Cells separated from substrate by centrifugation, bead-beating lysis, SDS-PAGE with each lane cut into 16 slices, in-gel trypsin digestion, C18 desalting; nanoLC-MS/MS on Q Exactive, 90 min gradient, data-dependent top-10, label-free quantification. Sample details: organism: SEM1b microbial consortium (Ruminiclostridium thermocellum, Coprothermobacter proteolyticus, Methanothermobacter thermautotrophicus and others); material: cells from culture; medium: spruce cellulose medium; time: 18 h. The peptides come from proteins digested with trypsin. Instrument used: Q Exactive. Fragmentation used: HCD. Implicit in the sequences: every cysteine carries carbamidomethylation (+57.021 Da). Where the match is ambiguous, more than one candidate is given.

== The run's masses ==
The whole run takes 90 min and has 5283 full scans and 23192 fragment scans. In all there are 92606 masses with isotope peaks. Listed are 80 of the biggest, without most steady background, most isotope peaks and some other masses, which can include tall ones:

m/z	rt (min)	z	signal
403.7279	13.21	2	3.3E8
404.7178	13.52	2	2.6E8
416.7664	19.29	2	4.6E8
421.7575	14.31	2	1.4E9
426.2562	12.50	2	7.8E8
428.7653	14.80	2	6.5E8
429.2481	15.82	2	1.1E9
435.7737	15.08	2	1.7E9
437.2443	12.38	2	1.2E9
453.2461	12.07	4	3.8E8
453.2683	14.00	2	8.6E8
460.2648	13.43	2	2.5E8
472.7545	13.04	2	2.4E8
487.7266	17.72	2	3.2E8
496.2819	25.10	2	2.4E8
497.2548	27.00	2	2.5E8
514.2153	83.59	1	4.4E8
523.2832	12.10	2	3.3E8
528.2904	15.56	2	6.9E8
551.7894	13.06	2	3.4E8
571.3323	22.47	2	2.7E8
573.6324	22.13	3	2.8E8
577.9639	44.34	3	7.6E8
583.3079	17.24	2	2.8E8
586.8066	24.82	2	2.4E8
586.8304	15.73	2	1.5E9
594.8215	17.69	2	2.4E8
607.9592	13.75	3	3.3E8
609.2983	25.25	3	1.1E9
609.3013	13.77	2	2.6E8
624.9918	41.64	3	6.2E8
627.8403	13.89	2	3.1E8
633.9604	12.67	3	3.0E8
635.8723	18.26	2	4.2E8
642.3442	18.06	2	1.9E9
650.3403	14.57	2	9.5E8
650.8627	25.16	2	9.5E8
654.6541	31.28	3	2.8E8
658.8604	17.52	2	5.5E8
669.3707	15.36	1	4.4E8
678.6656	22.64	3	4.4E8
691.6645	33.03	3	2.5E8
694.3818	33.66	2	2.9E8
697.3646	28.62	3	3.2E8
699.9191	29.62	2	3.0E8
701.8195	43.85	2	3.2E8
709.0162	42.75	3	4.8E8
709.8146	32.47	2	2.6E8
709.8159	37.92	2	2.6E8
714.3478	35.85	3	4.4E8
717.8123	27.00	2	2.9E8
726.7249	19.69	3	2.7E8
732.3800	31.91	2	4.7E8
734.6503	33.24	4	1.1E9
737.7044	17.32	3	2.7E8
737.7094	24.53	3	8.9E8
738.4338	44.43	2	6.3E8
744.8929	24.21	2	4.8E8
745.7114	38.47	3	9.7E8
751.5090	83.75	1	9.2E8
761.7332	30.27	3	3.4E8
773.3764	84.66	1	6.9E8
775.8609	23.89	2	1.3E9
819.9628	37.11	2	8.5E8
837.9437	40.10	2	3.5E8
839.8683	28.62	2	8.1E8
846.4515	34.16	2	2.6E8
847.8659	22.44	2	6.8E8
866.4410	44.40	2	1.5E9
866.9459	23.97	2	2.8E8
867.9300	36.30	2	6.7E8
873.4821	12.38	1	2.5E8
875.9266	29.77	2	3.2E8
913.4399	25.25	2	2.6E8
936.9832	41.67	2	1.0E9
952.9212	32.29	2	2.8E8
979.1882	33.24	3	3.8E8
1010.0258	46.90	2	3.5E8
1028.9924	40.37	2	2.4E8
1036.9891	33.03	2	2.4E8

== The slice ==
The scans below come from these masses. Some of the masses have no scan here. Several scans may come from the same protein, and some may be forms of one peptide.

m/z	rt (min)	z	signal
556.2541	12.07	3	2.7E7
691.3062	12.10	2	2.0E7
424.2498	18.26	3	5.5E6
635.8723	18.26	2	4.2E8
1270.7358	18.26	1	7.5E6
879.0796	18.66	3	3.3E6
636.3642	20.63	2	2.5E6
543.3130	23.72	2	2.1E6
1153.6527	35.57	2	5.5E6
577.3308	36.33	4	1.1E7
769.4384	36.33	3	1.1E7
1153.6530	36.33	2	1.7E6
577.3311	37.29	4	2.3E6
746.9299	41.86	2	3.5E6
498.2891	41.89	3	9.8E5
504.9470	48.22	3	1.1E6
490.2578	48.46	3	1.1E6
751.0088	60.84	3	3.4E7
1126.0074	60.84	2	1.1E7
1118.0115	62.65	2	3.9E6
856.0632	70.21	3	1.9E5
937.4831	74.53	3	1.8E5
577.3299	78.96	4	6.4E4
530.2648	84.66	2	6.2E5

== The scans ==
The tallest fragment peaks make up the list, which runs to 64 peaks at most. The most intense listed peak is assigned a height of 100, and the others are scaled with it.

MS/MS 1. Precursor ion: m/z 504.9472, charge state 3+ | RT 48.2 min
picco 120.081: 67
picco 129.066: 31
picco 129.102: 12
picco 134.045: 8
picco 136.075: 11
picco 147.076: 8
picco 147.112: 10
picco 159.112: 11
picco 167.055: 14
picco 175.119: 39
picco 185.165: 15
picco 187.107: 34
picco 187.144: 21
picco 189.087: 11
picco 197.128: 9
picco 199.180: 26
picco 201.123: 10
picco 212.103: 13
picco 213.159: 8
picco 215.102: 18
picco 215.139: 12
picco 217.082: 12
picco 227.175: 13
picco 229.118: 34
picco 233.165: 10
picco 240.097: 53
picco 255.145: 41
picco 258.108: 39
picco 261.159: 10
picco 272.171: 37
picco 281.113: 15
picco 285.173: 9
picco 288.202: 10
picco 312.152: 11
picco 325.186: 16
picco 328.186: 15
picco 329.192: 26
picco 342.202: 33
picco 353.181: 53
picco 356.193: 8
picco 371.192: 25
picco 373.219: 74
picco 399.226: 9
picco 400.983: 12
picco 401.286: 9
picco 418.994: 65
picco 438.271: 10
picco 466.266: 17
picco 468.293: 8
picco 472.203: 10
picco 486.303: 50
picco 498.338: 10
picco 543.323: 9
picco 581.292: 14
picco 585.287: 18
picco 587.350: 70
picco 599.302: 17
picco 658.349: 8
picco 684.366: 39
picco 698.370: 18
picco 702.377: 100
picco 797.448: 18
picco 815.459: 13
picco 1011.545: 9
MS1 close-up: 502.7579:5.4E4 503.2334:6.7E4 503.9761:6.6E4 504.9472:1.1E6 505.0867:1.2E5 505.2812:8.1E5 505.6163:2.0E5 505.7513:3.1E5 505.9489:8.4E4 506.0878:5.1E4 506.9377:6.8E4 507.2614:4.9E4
Fragment assignments: 175.119 y1 +R; 272.171 y2 +P; 373.219 y3 +T; 486.303 y4 +L; 587.350 y5 +T; 258.108 b2 +EQ; 371.192 b3 +L; 585.287 b5 +VD; 255.145 y2-17; 356.193 y3-17; 468.293 y4-18; 285.173 y5-18(2+); 240.097 b2-18; 353.181 b3-18; 185.165 internal LV-28; 187.107 internal VD-28; 187.144 internal TL-28; 197.128 internal TL-18; 213.159 internal LV; 215.102 internal VD; 215.139 internal TL; 328.186 internal LVD; 342.202 internal VLE
What it could be:
1) EQLVDVLETLTPR, 75%

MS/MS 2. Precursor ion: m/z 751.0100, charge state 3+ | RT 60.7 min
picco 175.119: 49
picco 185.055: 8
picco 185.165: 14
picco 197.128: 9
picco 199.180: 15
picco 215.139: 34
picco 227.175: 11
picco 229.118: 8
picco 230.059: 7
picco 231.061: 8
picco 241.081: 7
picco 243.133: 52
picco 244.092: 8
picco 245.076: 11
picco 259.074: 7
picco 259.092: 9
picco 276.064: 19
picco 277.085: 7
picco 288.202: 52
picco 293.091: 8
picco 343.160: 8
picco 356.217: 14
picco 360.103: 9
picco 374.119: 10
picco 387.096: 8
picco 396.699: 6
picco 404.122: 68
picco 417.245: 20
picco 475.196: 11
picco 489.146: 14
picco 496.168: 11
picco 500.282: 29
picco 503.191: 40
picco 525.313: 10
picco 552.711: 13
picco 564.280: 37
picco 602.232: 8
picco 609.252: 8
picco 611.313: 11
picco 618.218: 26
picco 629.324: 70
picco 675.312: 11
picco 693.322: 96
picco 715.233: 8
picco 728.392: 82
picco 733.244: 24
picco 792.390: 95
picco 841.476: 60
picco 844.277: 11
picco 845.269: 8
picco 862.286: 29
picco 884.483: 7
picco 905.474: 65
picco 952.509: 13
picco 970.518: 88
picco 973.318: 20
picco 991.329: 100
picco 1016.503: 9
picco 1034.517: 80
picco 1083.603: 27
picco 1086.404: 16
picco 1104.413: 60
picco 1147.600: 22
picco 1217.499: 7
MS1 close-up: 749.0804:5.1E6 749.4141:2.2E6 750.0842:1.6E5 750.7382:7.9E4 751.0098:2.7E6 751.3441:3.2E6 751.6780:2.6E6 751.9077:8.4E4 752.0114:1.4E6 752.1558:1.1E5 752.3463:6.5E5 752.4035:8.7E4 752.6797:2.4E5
Fragment assignments: 175.119 y1 +R; 417.245 y3 +E[Methyl]V; 564.280 y4 +M[Oxidation]; 693.322 y5 +E; 792.390 y6 +V; 396.699 y6(2+); 905.474 y7 +L; 1034.517 y8 +E; 1147.600 y9 +I; 276.064 b2 +CD; 404.122 b3 +Q; 503.191 b4 +V; 618.218 b5 +D; 733.244 b6 +D; 862.286 b7 +E; 991.329 b8 +E; 1104.413 b9 +L; 1217.499 b10 +I; 500.282 y4-64; 629.324 y5-64; 675.312 y5-18; 728.392 y6-64; 841.476 y7-64; 970.518 y8-64; 1016.503 y8-18; 1083.603 y9-64; 387.096 b3-17; 715.233 b6-18; 844.277 b7-18; 973.318 b8-18; 1086.404 b9-18; 475.196 a4; 199.180 internal LI-28; 215.139 internal EL-28; 227.175 internal LI; 229.118 internal VE; 231.061 internal DD; 241.081 internal EE-18; 243.133 internal EL; 244.092 internal DQ; 245.076 internal DE; 259.074 internal EM[Oxidation]-18; 259.092 internal EE; 277.085 internal EM[Oxidation]; 343.160 internal DQV; 356.217 internal ELI; 360.103 internal DDE; 374.119 internal DEE; 489.146 internal DDEE
What it could be:
1) CDQVDDEELIELVEM[Oxidation]E[Methyl]VR, 85%

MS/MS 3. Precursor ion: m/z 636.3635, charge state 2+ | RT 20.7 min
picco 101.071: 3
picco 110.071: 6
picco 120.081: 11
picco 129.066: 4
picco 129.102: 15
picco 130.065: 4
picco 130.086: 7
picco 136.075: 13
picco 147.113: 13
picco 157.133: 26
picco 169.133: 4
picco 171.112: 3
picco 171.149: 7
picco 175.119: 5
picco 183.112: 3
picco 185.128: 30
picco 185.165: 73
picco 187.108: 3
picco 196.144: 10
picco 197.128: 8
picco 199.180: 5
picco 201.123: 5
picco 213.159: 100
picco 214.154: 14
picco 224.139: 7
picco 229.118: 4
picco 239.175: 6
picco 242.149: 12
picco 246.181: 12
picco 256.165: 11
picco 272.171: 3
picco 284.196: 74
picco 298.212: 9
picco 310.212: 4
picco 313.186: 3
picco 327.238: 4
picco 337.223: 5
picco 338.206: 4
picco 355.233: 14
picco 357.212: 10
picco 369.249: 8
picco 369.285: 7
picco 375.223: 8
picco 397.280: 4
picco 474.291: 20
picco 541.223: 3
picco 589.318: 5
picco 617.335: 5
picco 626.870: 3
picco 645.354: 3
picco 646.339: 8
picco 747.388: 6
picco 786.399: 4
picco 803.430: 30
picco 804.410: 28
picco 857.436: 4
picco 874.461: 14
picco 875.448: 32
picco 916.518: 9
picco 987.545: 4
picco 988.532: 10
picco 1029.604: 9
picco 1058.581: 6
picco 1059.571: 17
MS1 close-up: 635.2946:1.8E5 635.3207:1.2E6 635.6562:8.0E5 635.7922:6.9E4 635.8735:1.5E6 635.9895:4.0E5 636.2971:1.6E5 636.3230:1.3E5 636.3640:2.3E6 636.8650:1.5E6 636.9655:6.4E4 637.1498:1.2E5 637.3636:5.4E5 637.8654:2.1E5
Fragment assignments: 147.113 y1 +K; 246.181 y2 +V; 375.223 y3 +E; 474.291 y4 +V; 589.318 y5 +N[Deamidated]; 646.339 y6 +G; 747.388 y7 +T; 804.410 y8 +G; 875.448 y9 +A; 988.532 y10 +L; 1059.571 y11 +A; 213.159 b2 +VL; 284.196 b3 +A; 397.280 b4 +L; 129.102 y1-18; 130.086 y1-17; 357.212 y3-18; 786.399 y8-18; 857.436 y9-18; 185.165 a2; 369.285 a4; 101.071 internal AG-28; 129.066 internal AG; 157.133 internal LA-28; 185.128 internal LA; 201.123 internal VE-28; 229.118 internal VE; 242.149 internal LAG; 256.165 internal ALA; 298.212 internal LAL; 313.186 internal ALAG; 369.249 internal LALA
What it could be:
1) VLALAGTGN[Deamidated]VEVK, 99%

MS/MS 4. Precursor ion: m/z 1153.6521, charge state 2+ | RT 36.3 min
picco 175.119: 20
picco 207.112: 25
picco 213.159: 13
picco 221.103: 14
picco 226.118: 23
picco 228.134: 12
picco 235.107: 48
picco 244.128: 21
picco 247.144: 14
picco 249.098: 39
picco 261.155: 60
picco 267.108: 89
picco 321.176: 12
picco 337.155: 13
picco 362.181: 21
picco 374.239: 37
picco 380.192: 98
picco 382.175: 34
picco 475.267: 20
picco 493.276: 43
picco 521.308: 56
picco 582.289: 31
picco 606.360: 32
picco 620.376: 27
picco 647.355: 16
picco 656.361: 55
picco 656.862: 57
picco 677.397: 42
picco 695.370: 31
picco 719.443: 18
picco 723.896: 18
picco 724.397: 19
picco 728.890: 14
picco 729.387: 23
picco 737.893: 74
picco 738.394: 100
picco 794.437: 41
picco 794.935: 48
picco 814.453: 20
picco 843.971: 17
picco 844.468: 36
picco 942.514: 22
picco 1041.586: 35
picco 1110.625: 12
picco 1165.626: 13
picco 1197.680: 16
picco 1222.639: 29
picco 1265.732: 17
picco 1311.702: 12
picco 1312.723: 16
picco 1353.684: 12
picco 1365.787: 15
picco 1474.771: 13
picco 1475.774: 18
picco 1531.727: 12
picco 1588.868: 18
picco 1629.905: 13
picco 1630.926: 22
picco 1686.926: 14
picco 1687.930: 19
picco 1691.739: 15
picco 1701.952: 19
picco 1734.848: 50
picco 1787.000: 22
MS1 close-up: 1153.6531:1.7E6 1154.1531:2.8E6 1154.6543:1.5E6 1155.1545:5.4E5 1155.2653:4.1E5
Fragment assignments: 261.155 y2 +NK; 374.239 y3 +L; 521.308 y4 +F; 620.376 y5 +V; 719.443 y6 +V; 1265.732 y11; 1629.905 y14 +HQV; 267.108 b2 +EH; 380.192 b3 +I; 493.276 b4 +L; 606.360 b5 +L; 677.397 b6 +A; 814.453 b7 +H; 942.514 b8 +Q; 1041.586 b9 +V; 1197.680 b11 +GV; 1311.702 b12 +N; 656.361 b12(2+); 1474.771 b13 +Y; 737.893 b13(2+); 794.437 b14(2+) +I; 1686.926 b15 +V; 843.971 b15(2+); 244.128 y2-17; 249.098 b2-18; 362.181 b3-18; 475.267 b4-18; 647.355 b12-18(2+); 728.890 b13-18(2+); 729.387 b13-17(2+); 213.159 internal IV; 228.134 internal QV; 247.144 internal VF; 656.862 b12(2+) M+1; 738.394 b13(2+) M+1; 794.935 b14(2+) M+1; 1475.774 b13 M+1; 1687.930 b15 M+1
What it could be:
1) EHILLAHQVGVNYIVVFLNK, 90%
2) HEILLAHQVGVNYIVVFLNK, 5%

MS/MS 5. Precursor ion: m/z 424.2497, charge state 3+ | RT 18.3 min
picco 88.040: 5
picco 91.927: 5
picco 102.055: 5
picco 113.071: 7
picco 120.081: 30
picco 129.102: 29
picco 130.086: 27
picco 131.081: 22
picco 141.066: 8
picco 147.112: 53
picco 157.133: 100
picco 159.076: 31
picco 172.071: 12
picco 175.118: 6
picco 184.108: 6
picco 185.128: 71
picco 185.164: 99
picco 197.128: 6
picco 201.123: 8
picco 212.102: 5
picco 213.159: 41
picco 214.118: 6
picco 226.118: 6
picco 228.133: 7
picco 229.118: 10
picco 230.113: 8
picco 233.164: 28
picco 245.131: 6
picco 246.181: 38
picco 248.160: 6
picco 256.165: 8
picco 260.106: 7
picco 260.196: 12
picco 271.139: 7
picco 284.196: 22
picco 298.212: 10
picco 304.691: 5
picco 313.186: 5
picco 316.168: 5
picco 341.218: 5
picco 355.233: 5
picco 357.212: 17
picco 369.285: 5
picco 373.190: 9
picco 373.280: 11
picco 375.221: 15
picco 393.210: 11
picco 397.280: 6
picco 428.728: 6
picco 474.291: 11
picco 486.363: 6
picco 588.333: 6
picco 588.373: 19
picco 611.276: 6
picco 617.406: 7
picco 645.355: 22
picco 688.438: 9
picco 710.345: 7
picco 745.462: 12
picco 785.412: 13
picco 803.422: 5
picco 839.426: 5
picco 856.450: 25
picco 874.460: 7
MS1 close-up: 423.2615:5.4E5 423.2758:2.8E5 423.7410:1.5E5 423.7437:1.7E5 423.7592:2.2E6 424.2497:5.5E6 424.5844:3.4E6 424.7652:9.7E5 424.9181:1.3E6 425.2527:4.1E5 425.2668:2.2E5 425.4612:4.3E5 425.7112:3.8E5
Relative to scan 3, this peptide measures about 0.99 Da lighter. The peaks in common include scan 3's b2, b3, b4, y1, y2, y3 and y4. Moved by the same mass: scan 3's y5 to 588.333, y6 to 645.355, y8 to 803.422, y9 to 874.460.
Fragment assignments: 147.112 y1 +K; 246.181 y2 +V; 375.221 y3 +E; 474.291 y4 +V; 588.333 y5 +N; 645.355 y6 +G; 803.422 y8 +GT; 874.460 y9 +A; 213.159 b2 +VL; 284.196 b3 +A; 397.280 b4 +L; 129.102 y1-18; 130.086 y1-17; 357.212 y3-18; 785.412 y8-18; 393.210 y8-18(2+); 856.450 y9-18; 428.728 y9-18(2+); 185.164 a2; 369.285 a4; 131.081 internal GT-28; 141.066 internal GT-18; 157.133 internal LA-28; 159.076 internal GT; 172.071 internal GN; 185.128 internal LA; 201.123 internal VE-28; 212.102 internal AGT-18; 214.118 internal NV; 229.118 internal VE; 230.113 internal AGT; 256.165 internal ALA; 271.139 internal GNV; 298.212 internal LAL; 313.186 internal ALAG; 102.055 imm E
What it could be:
1) VLALAGTGNVEVK, 99%

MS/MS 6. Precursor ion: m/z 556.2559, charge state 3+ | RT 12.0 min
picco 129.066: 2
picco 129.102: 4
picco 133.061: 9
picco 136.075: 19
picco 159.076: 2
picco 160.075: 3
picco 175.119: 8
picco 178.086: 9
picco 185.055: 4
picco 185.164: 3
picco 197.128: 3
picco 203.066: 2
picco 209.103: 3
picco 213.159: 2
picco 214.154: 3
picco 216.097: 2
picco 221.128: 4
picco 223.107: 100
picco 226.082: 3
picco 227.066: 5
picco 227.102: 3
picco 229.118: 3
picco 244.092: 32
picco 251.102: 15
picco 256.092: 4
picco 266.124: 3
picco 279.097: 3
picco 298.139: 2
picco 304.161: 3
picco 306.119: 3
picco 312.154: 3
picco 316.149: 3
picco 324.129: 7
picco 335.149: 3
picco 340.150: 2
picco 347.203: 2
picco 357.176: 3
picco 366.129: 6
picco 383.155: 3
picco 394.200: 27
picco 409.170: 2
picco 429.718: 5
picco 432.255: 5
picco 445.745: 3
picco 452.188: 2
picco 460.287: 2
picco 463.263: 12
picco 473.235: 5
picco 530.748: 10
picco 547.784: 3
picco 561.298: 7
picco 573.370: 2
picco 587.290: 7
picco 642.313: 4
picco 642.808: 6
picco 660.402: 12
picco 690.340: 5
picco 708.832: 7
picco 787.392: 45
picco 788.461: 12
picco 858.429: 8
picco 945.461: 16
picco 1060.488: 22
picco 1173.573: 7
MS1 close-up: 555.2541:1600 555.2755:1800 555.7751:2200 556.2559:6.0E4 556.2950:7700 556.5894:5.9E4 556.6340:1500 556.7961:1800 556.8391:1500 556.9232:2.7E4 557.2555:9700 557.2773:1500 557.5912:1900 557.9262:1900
Fragment assignments: 175.119 y1 +R; 304.161 y2 +E; 432.255 y3 +K; 561.298 y4 +E; 690.340 y5 +E; 787.392 y6 +P; 394.200 y6(2+); 858.429 y7 +A; 429.718 y7(2+); 945.461 y8 +S; 473.235 y8(2+); 1060.488 y9 +D; 530.748 y9(2+); 1173.573 y10 +I; 587.290 y10(2+); 708.832 y12(2+) +DQ; 251.102 b2 +SY; 366.129 b3 +D; 642.313 y11-18(2+); 642.808 y11-17(2+); 223.107 a2; 159.076 internal SA; 185.055 internal DS-18; 203.066 internal DS; 216.097 internal DQ-28; 227.102 internal PE; 229.118 internal ID; 244.092 internal DQ; 279.097 internal YD; 298.139 internal APE; 316.149 internal IDS; 357.176 internal DQI; 136.075 imm Y
What it could be:
1) SYDQIDSAPEEKER, 99%
Apparently also in the isolation window: DAHQSLLATR (2+), giving 324.129 b3; 347.203 y3; 452.188 b4; 460.287 y4; 573.370 y5; 660.402 y6; 788.461 y7

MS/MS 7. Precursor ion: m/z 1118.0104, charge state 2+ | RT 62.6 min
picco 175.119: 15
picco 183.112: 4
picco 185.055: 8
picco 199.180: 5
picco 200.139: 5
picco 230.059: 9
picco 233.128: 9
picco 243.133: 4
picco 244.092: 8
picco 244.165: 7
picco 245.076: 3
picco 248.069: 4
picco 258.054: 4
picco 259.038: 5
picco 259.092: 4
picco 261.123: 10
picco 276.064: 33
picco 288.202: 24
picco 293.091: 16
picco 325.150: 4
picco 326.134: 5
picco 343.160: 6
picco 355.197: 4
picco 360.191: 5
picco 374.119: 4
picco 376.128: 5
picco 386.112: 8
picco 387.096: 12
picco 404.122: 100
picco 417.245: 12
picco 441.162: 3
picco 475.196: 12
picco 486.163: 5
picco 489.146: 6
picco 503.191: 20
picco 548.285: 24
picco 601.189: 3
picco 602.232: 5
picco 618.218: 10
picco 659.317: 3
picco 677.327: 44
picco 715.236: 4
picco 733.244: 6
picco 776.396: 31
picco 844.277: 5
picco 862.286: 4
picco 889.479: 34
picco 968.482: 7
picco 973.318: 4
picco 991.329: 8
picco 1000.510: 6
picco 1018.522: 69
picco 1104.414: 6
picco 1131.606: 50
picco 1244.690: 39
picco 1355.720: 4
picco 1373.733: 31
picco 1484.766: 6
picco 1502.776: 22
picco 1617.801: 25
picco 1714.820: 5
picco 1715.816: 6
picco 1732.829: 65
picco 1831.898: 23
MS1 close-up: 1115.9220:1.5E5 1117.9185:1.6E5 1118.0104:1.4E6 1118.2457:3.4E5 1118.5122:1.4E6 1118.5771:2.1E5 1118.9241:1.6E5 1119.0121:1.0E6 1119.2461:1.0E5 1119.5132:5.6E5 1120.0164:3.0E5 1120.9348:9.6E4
Compared with scan 2, the neutral mass is about 16.00 Da lighter. Shared peaks include scan 2's b4, b5, b6, b7, b8, b9, y1 and y3. Moved by the same mass: that scan's y4 to 548.285, y5 to 677.327, y6 to 776.396, y7 to 889.479, y8 to 1018.522.
Fragment assignments: 175.119 y1 +R; 417.245 y3 +E[Methyl]V; 548.285 y4 +M; 677.327 y5 +E; 776.396 y6 +V; 889.479 y7 +L; 1018.522 y8 +E; 1131.606 y9 +I; 1244.690 y10 +L; 1373.733 y11 +E; 1502.776 y12 +E; 1617.801 y13 +D; 1732.829 y14 +D; 1831.898 y15 +V; 276.064 b2 +CD; 404.122 b3 +Q; 503.191 b4 +V; 618.218 b5 +D; 733.244 b6 +D; 862.286 b7 +E; 991.329 b8 +E; 1104.414 b9 +L; 659.317 y5-18; 1000.510 y8-18; 1355.720 y11-18; 1484.766 y12-18; 1714.820 y14-18; 1715.816 y14-17; 258.054 b2-18; 386.112 b3-18; 387.096 b3-17; 486.163 b4-17; 601.189 b5-17; 715.236 b6-18; 844.277 b7-18; 973.318 b8-18; 248.069 a2; 376.128 a3; 475.196 a4; 243.133 internal EL; 244.092 internal DQ; 245.076 internal DE; 259.092 internal EE; 343.160 internal DQV; 374.119 internal DEE; 489.146 internal DDEE
What it could be:
1) CDQVDDEELIELVEME[Methyl]VR, 75%
2) CDQVDDEELIELVEMEVR[Methyl], 5%

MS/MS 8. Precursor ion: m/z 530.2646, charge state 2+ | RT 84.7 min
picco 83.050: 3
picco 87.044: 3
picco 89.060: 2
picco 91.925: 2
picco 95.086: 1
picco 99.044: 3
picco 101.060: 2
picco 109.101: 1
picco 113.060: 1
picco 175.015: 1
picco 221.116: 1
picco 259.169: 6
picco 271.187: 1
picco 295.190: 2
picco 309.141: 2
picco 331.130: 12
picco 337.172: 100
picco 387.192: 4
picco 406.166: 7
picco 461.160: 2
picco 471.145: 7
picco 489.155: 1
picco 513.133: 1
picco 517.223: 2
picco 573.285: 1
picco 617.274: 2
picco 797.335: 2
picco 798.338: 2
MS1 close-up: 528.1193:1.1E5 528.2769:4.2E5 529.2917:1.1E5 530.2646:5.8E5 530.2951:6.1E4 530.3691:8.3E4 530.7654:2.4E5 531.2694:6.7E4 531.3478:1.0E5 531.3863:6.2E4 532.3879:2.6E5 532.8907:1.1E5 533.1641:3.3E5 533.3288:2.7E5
Fragment assignments: no assignments
What it could be: no peptide assigned

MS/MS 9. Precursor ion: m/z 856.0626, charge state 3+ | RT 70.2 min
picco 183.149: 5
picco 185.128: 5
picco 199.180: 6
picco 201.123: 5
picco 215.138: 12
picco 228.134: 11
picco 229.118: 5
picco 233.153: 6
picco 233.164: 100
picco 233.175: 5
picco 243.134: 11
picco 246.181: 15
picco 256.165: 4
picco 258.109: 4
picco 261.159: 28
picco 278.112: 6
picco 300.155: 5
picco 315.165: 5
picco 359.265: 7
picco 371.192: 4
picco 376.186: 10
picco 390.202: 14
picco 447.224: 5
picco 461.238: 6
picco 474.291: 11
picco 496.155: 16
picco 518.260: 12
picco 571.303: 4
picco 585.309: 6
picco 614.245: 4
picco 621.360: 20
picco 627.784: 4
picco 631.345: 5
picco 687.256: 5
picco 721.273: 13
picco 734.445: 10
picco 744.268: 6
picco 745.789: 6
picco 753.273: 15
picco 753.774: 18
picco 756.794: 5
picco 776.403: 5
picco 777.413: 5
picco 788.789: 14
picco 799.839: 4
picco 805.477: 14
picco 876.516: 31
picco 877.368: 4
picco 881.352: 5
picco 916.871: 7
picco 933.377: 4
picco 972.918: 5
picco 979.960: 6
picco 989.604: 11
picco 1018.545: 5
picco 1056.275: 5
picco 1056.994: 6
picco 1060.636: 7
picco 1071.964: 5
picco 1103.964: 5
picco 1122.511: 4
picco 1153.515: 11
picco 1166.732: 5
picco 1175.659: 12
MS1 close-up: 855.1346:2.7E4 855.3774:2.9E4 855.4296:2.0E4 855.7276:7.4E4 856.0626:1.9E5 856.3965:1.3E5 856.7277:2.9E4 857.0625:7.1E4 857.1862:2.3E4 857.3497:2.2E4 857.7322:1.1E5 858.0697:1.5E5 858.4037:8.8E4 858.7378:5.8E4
Fragment assignments: no assignments
What it could be: unassigned

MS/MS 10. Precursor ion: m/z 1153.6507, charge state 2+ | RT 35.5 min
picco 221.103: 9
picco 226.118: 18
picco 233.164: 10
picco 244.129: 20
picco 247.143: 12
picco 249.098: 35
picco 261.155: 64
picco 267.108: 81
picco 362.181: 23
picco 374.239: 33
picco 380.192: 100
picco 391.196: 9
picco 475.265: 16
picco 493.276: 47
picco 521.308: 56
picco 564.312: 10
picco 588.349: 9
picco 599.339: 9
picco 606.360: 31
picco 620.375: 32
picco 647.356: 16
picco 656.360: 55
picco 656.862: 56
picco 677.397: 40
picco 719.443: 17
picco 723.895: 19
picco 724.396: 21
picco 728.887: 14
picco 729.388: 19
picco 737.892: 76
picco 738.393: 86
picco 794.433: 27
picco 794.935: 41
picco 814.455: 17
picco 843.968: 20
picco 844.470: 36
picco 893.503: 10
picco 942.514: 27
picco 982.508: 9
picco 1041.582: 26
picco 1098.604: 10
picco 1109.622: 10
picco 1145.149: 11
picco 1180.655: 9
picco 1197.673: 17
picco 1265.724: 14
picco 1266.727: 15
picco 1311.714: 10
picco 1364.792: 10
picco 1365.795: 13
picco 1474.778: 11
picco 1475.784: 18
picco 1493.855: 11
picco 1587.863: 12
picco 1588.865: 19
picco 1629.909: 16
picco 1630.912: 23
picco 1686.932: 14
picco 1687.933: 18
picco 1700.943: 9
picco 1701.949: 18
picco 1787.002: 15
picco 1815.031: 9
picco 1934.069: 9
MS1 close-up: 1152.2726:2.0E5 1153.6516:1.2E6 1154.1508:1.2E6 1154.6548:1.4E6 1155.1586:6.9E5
Same precursor as scan 4. Shared peaks include scan 4's b15(2+), y2, y3, y4, y5, y6, y11 and y14.
Fragment assignments: 261.155 y2 +NK; 374.239 y3 +L; 521.308 y4 +F; 620.375 y5 +V; 719.443 y6 +V; 1265.724 y11; 1364.792 y12 +V; 1629.909 y14 +HQ; 1700.943 y15 +A; 267.108 b2 +EH; 380.192 b3 +I; 493.276 b4 +L; 606.360 b5 +L; 677.397 b6 +A; 814.455 b7 +H; 942.514 b8 +Q; 1041.582 b9 +V; 1098.604 b10 +G; 1197.673 b11 +V; 599.339 b11(2+); 1311.714 b12 +N; 656.360 b12(2+); 1474.778 b13 +Y; 737.892 b13(2+); 1587.863 b14 +I; 794.433 b14(2+); 1686.932 b15 +V; 843.968 b15(2+); 893.503 b16(2+) +V; 244.129 y2-17; 249.098 b2-18; 362.181 b3-18; 475.265 b4-18; 588.349 b5-18; 1180.655 b11-17; 647.356 b12-18(2+); 728.887 b13-18(2+); 1145.149 p-17(2+); 247.143 internal VF; 391.196 internal NYI; 656.862 b12(2+) M+1; 729.388 b13-18(2+) M+1; 738.393 b13(2+) M+1; 794.935 b14(2+) M+1; 844.470 b15(2+) M+1; 1266.727 y11 M+1; 1365.795 y12 M+1; 1475.784 b13 M+1; 1588.865 b14 M+1; 1630.912 y14 M+1; 1687.933 b15 M+1; 1701.949 y15 M+1
What it could be:
1) EHILLAHQVGVNYIVVFLNK, 80%
2) HEILLAHQVGVNYIVVFLNK, 15%

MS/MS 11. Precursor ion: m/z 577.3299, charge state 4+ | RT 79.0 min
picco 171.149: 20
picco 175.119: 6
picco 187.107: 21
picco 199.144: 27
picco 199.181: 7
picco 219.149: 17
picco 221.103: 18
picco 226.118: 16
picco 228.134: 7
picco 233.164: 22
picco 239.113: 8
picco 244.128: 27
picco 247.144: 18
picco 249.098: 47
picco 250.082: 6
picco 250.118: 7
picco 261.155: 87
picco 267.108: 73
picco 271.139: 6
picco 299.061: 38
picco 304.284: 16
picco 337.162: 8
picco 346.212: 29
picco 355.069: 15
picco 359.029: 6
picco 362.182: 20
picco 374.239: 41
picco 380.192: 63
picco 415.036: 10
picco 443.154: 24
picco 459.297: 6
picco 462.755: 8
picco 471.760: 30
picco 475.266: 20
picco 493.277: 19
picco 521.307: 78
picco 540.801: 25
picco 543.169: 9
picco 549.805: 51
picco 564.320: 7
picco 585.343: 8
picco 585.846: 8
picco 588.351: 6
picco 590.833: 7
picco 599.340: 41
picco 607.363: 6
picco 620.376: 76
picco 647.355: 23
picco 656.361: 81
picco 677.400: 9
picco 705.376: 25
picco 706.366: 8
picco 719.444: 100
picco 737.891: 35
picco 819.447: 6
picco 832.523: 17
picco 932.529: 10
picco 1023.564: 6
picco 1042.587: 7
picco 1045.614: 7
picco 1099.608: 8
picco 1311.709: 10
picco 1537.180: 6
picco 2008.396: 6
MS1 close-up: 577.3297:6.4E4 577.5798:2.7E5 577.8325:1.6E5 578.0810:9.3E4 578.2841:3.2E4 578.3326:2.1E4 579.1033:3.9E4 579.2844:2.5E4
Same neutral mass as scan 4, in a different charge state, but 43 min later. Recurring here: scan 4's b12, b12(2+), b13(2+), y2, y3, y4, y5 and y6.
Fragment assignments: 261.155 y2 +NK; 374.239 y3 +L; 521.307 y4 +F; 620.376 y5 +V; 719.444 y6 +V; 832.523 y7 +I; 267.108 b2 +EH; 380.192 b3 +I; 493.277 b4 +L; 247.144 b4(2+); 677.400 b6 +LA; 471.760 b8(2+) +HQ; 549.805 b10(2+) +VG; 599.340 b11(2+) +V; 1311.709 b12 +N; 656.361 b12(2+); 737.891 b13(2+) +Y; 244.128 y2-17; 249.098 b2-18; 362.182 b3-18; 475.266 b4-18; 588.351 b5-18; 462.755 b8-18(2+); 540.801 b10-18(2+); 647.355 b12-18(2+); 239.113 a2; 171.149 internal VV-28; 199.144 internal VV; 228.134 internal QV; 271.139 internal GVN; 337.162 internal AHQ; 346.212 internal VVF; 459.297 internal IVVF
What it could be:
1) EHILLAHQVGVNYIVVFLNK, 99%

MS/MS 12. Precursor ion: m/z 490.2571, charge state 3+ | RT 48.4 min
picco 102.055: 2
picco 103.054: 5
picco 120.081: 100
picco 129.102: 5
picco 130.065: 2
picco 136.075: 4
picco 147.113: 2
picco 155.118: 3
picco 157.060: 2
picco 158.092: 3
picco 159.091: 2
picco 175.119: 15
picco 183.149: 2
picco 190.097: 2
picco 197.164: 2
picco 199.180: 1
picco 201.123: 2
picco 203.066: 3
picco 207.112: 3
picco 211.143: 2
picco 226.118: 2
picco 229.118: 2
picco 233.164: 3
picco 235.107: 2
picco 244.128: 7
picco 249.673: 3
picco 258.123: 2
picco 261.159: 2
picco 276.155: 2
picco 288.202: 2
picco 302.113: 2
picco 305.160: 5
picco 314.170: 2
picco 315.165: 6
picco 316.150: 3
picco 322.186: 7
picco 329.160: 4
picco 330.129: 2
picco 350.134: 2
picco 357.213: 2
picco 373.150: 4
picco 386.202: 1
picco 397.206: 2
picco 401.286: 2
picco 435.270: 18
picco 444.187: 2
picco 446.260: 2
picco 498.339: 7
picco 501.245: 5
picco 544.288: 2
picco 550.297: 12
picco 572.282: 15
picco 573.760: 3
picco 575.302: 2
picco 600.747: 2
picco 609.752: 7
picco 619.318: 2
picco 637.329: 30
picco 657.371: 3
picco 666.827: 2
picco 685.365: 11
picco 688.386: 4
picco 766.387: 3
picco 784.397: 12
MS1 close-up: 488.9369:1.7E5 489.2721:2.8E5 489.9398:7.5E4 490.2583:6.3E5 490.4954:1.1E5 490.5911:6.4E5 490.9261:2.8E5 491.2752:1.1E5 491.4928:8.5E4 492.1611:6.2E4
Fragment assignments: 175.119 y1 +R; 322.186 y2 +F; 435.270 y3 +L; 550.297 y4 +D; 637.329 y5 +S; 784.397 y6 +F; 244.128 b2 +KD; 501.245 b4 +WA; 572.282 b5 +A; 685.365 b6 +L; 158.092 y1-17; 305.160 y2-17; 619.318 y5-18; 766.387 y6-18; 226.118 b2-18; 544.288 a5; 657.371 a6; 201.123 internal DL-28; 203.066 internal SD; 207.112 internal FS-28; 229.118 internal DL; 233.164 internal LF-28; 235.107 internal FS; 258.123 internal WA; 261.159 internal LF; 302.113 internal DW; 316.150 internal SDL; 329.160 internal WAA; 350.134 internal FSD; 373.150 internal DWA; 444.187 internal DWAA; 120.081 imm F; 159.091 imm W
What it could be:
1) KDWAALFSDLFR, 99%

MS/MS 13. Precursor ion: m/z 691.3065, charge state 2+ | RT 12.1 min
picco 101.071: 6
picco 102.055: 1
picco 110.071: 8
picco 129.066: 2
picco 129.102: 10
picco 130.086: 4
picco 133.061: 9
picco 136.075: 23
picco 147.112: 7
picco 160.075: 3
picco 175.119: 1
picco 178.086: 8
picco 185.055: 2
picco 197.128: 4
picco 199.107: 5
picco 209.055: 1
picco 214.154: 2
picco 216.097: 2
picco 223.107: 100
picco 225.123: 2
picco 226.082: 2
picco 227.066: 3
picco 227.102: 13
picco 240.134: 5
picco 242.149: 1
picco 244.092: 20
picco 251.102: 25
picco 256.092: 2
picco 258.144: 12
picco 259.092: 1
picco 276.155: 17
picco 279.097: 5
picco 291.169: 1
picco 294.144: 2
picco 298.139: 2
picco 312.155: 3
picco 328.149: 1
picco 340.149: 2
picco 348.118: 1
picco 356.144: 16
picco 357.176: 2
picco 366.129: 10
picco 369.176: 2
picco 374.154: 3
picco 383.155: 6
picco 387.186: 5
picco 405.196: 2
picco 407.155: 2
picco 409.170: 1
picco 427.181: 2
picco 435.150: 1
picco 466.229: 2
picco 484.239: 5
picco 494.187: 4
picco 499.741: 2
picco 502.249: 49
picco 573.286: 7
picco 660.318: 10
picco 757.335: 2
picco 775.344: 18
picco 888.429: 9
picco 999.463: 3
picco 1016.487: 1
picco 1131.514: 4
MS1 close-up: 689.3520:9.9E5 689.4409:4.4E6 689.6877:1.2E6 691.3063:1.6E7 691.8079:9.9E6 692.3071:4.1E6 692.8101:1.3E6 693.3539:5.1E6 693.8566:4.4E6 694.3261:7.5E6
Compared with scan 6, the neutral mass is about 285.15 Da lighter. The peaks in common include that scan's b2 and b3. Moved by the same mass: scan 6's y3 to 147.112 (y1 here), y4 to 276.155 (y2 here), y5 to 405.196 (y3 here), y6 to 502.249 (y4 here), y7 to 573.286 (y5 here).
Fragment assignments: 147.112 y1 +K; 276.155 y2 +E; 405.196 y3 +E; 502.249 y4 +P; 573.286 y5 +A; 660.318 y6 +S; 775.344 y7 +D; 888.429 y8 +I; 1016.487 y9 +Q; 1131.514 y10 +D; 251.102 b2 +SY; 366.129 b3 +D; 494.187 b4 +Q; 129.102 y1-18; 130.086 y1-17; 258.144 y2-18; 387.186 y3-18; 484.239 y4-18; 757.335 y7-18; 999.463 y9-17; 499.741 y9-18(2+); 348.118 b3-18; 223.107 a2; 199.107 internal PE-28; 214.154 internal QI-28; 216.097 internal DQ-28; 227.102 internal PE; 242.149 internal QI; 244.092 internal DQ; 259.092 internal EE; 279.097 internal YD; 298.139 internal APE; 356.144 internal PEE; 357.176 internal DQI; 407.155 internal YDQ; 427.181 internal APEE; 101.071 imm Q; 102.055 imm E; 136.075 imm Y
What it could be:
1) SYDQIDSAPEEK, 99%

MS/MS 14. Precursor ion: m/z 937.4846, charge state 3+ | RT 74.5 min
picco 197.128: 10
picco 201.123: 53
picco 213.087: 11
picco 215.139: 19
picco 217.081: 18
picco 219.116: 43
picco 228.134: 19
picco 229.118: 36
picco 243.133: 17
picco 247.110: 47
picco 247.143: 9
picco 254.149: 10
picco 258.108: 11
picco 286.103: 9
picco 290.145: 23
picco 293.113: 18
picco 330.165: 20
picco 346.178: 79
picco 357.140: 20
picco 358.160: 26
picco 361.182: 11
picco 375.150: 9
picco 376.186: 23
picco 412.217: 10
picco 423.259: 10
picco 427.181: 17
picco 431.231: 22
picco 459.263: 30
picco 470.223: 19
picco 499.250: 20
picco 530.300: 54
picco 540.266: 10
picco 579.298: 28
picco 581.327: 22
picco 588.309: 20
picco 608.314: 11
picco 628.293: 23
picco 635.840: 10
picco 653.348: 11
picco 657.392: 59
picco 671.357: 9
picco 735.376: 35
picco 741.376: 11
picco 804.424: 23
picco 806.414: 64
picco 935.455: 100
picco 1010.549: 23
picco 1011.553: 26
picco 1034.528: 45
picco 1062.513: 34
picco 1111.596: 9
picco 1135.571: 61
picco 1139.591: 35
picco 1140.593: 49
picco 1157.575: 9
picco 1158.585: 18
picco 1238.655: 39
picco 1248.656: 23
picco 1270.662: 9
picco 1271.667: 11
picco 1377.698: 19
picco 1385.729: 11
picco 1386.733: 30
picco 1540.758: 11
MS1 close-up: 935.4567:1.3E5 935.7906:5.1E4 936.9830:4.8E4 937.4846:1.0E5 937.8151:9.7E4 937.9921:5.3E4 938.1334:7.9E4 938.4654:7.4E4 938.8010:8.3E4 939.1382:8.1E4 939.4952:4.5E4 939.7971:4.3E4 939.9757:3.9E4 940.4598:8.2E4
Fragment assignments: 290.145 y2 +DR; 361.182 y3 +A; 588.309 y5 +NI; 735.376 y6 +F; 806.414 y7 +A; 935.455 y8 +E; 1034.528 y9 +V; 1135.571 y10 +T; 1248.656 y11 +L; 1377.698 y12 +E; 1540.758 y13 +Y; 247.110 b2 +M[Oxidation]V; 346.178 b3 +V; 459.263 b4 +L; 530.300 b5 +A; 1157.575 b11; 1270.662 b12 +L; 219.116 a2; 197.128 internal LT-18; 201.123 internal TV; 215.139 internal LT; 228.134 internal VQ; 243.133 internal EL; 258.108 internal QE; 293.113 internal YE; 499.250 internal PSSVQ; 628.293 internal PSSVQE; 1271.667 b12 M+1
What it could be:
1) M[Oxidation]VVLAPSSVQELYELTVEAFNIADR, 99%
Apparently also in the isolation window: IDTSAFVESTLQSAYIK (2+), giving 229.118 b2; 330.165 b3; 423.259 y3; 581.327 y5; 1010.549 y9; 1139.591 y10; 1238.655 y11; 1385.729 y12

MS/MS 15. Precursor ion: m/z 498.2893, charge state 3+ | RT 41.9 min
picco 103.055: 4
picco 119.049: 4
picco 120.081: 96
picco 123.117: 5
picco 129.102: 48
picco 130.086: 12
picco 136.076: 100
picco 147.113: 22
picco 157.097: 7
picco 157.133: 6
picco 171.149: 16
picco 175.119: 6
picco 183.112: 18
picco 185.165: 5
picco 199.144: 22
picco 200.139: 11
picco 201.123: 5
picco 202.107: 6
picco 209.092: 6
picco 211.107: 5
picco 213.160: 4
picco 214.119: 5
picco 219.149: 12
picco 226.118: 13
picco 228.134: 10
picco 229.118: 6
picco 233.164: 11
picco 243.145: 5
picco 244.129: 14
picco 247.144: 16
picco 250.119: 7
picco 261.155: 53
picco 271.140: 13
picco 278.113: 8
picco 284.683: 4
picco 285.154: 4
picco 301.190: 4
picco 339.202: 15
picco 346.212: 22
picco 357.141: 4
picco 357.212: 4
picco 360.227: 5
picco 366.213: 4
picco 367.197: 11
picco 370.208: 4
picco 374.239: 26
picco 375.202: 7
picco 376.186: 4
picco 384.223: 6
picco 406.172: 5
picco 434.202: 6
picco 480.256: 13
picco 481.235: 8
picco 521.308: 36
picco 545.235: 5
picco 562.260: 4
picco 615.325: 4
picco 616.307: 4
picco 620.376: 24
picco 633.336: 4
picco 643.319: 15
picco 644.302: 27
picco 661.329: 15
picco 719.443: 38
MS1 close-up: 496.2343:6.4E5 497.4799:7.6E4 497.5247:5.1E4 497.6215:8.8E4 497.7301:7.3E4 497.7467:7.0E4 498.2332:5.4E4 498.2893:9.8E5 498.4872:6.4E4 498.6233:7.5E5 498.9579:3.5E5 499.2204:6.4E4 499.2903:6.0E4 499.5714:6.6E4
Compared with scan 4, the neutral mass is about 813.44 Da lighter. The peaks in common include scan 4's y2, y3, y4, y5 and y6. Moved by the same mass: that scan's b13 to 661.329 (b6 here).
Fragment assignments: 147.113 y1 +K; 261.155 y2 +N; 374.239 y3 +L; 521.308 y4 +F; 620.376 y5 +V; 719.443 y6 +V; 360.227 y6(2+); 228.134 b2 +QV; 285.154 b3 +G; 384.223 b4 +V; 661.329 b6 +NY; 129.102 y1-18; 130.086 y1-17; 243.145 y2-18; 244.129 y2-17; 357.212 y3-17; 211.107 b2-17; 366.213 b4-18; 367.197 b4-17; 480.256 b5-18; 481.235 b5-17; 643.319 b6-18; 644.302 b6-17; 200.139 a2; 633.336 a6; 157.097 internal VG; 171.149 internal VV-28; 185.165 internal IV-28; 199.144 internal VV; 213.160 internal IV; 214.119 internal VN; 219.149 internal VF-28; 247.144 internal VF; 250.119 internal NY-28; 271.140 internal GVN; 278.113 internal NY; 346.212 internal VVF; 370.208 internal VGVN; 375.202 internal FLN; 434.202 internal GVNY; 120.081 imm F; 136.076 imm Y
What it could be:
1) QVGVNYIVVFLNK, 99%

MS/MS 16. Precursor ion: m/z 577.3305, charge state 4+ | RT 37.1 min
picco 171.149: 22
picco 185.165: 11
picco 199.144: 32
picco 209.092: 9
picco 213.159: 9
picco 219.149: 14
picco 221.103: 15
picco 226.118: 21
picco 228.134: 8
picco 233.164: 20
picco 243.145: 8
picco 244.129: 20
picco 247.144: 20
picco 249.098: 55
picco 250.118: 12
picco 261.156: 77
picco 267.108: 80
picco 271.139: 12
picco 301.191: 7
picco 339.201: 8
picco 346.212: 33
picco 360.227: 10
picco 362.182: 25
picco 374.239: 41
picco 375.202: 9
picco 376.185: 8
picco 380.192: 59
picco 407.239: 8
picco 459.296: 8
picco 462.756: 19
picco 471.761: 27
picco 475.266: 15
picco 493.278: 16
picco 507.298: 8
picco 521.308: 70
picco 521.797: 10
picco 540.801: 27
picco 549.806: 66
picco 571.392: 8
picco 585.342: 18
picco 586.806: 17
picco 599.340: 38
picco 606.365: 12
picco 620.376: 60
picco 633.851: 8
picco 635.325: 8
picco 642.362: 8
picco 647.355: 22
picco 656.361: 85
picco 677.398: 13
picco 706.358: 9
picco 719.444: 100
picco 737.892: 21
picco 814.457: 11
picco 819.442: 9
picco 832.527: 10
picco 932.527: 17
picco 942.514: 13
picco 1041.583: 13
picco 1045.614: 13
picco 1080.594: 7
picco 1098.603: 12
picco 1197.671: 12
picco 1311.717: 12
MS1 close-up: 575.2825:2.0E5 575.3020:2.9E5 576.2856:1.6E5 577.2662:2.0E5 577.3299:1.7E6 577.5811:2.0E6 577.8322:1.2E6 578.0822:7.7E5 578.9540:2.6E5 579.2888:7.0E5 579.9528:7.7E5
Same precursor as scan 11, but 42 min earlier. Recurring here: that scan's b12(2+), b13(2+), y2, y3, y4, y5, y6 and y7.
Fragment assignments: 261.156 y2 +NK; 374.239 y3 +L; 521.308 y4 +F; 620.376 y5 +V; 719.444 y6 +V; 360.227 y6(2+); 832.527 y7 +I; 267.108 b2 +EH; 380.192 b3 +I; 493.278 b4 +L; 247.144 b4(2+); 606.365 b5 +L; 677.398 b6 +A; 339.201 b6(2+); 814.457 b7 +H; 942.514 b8 +Q; 471.761 b8(2+); 1041.583 b9 +V; 1098.603 b10 +G; 549.806 b10(2+); 1197.671 b11 +V; 599.340 b11(2+); 1311.717 b12 +N; 656.361 b12(2+); 737.892 b13(2+) +Y; 1080.594 b19(2+); 243.145 y2-18; 244.129 y2-17; 249.098 b2-18; 362.182 b3-18; 475.266 b4-18; 462.756 b8-18(2+); 540.801 b10-18(2+); 647.355 b12-18(2+); 171.149 internal VV-28; 185.165 internal IV-28; 199.144 internal VV; 213.159 internal IV; 228.134 internal QV; 271.139 internal GVN; 346.212 internal VVF; 375.202 internal FLN; 459.296 internal IVVF
What it could be:
1) EHILLAHQVGVNYIVVFLNK, 99%

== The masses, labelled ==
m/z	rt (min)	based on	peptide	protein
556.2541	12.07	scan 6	SYDQIDSAPEEKER	tuf
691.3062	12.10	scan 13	SYDQIDSAPEEK	tuf
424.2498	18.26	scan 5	VLALAGTGNVEVK	tuf
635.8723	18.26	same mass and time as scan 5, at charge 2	VLALAGTGNVEVK	tuf
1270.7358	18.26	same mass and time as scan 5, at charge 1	VLALAGTGNVEVK	tuf
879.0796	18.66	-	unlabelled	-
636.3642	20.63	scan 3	VLALAGTGN[Deamidated]VEVK	tuf
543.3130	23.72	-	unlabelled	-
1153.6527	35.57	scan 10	EHILLAHQVGVNYIVVFLNK (uncertain)	tuf, if the peptide is right
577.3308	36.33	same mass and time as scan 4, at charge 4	EHILLAHQVGVNYIVVFLNK	tuf
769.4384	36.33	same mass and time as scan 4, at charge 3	EHILLAHQVGVNYIVVFLNK	tuf
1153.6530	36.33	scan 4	EHILLAHQVGVNYIVVFLNK	tuf
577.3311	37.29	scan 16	EHILLAHQVGVNYIVVFLNK	tuf
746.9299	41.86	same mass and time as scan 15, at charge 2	QVGVNYIVVFLNK	tuf
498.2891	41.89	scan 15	QVGVNYIVVFLNK	tuf
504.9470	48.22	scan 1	EQLVDVLETLTPR (uncertain)	-
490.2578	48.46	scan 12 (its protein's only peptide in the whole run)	KDWAALFSDLFR	HD Cas3-type domain-containing protein (B5Y697) (rests on one peptide)
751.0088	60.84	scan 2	CDQVDDEELIELVEM[Oxidation]E[Methyl]VR	tuf
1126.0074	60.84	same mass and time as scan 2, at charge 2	CDQVDDEELIELVEM[Oxidation]E[Methyl]VR	tuf
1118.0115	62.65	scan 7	CDQVDDEELIELVEME[Methyl]VR (uncertain)	tuf, if the peptide is right
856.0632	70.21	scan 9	unlabelled	-
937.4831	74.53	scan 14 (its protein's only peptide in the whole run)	M[Oxidation]VVLAPSSVQELYELTVEAFNIADR	Pyruvate flavodoxin/ferredoxin oxidoreductase domain protein (A3DDS1) (rests on one peptide)
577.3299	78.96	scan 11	EHILLAHQVGVNYIVVFLNK	tuf
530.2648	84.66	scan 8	unlabelled	-

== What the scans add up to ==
- Scans 2, 3, 4, 5, 6, 11, 13, 15 and 16: 6 peptides of Elongation factor Tu (tuf, L7VVM9, Thermoclostridium stercorarium). These scans cover residues 35-61 and 120-157 of its 402 residues. Scans 7 and 10 may belong here too.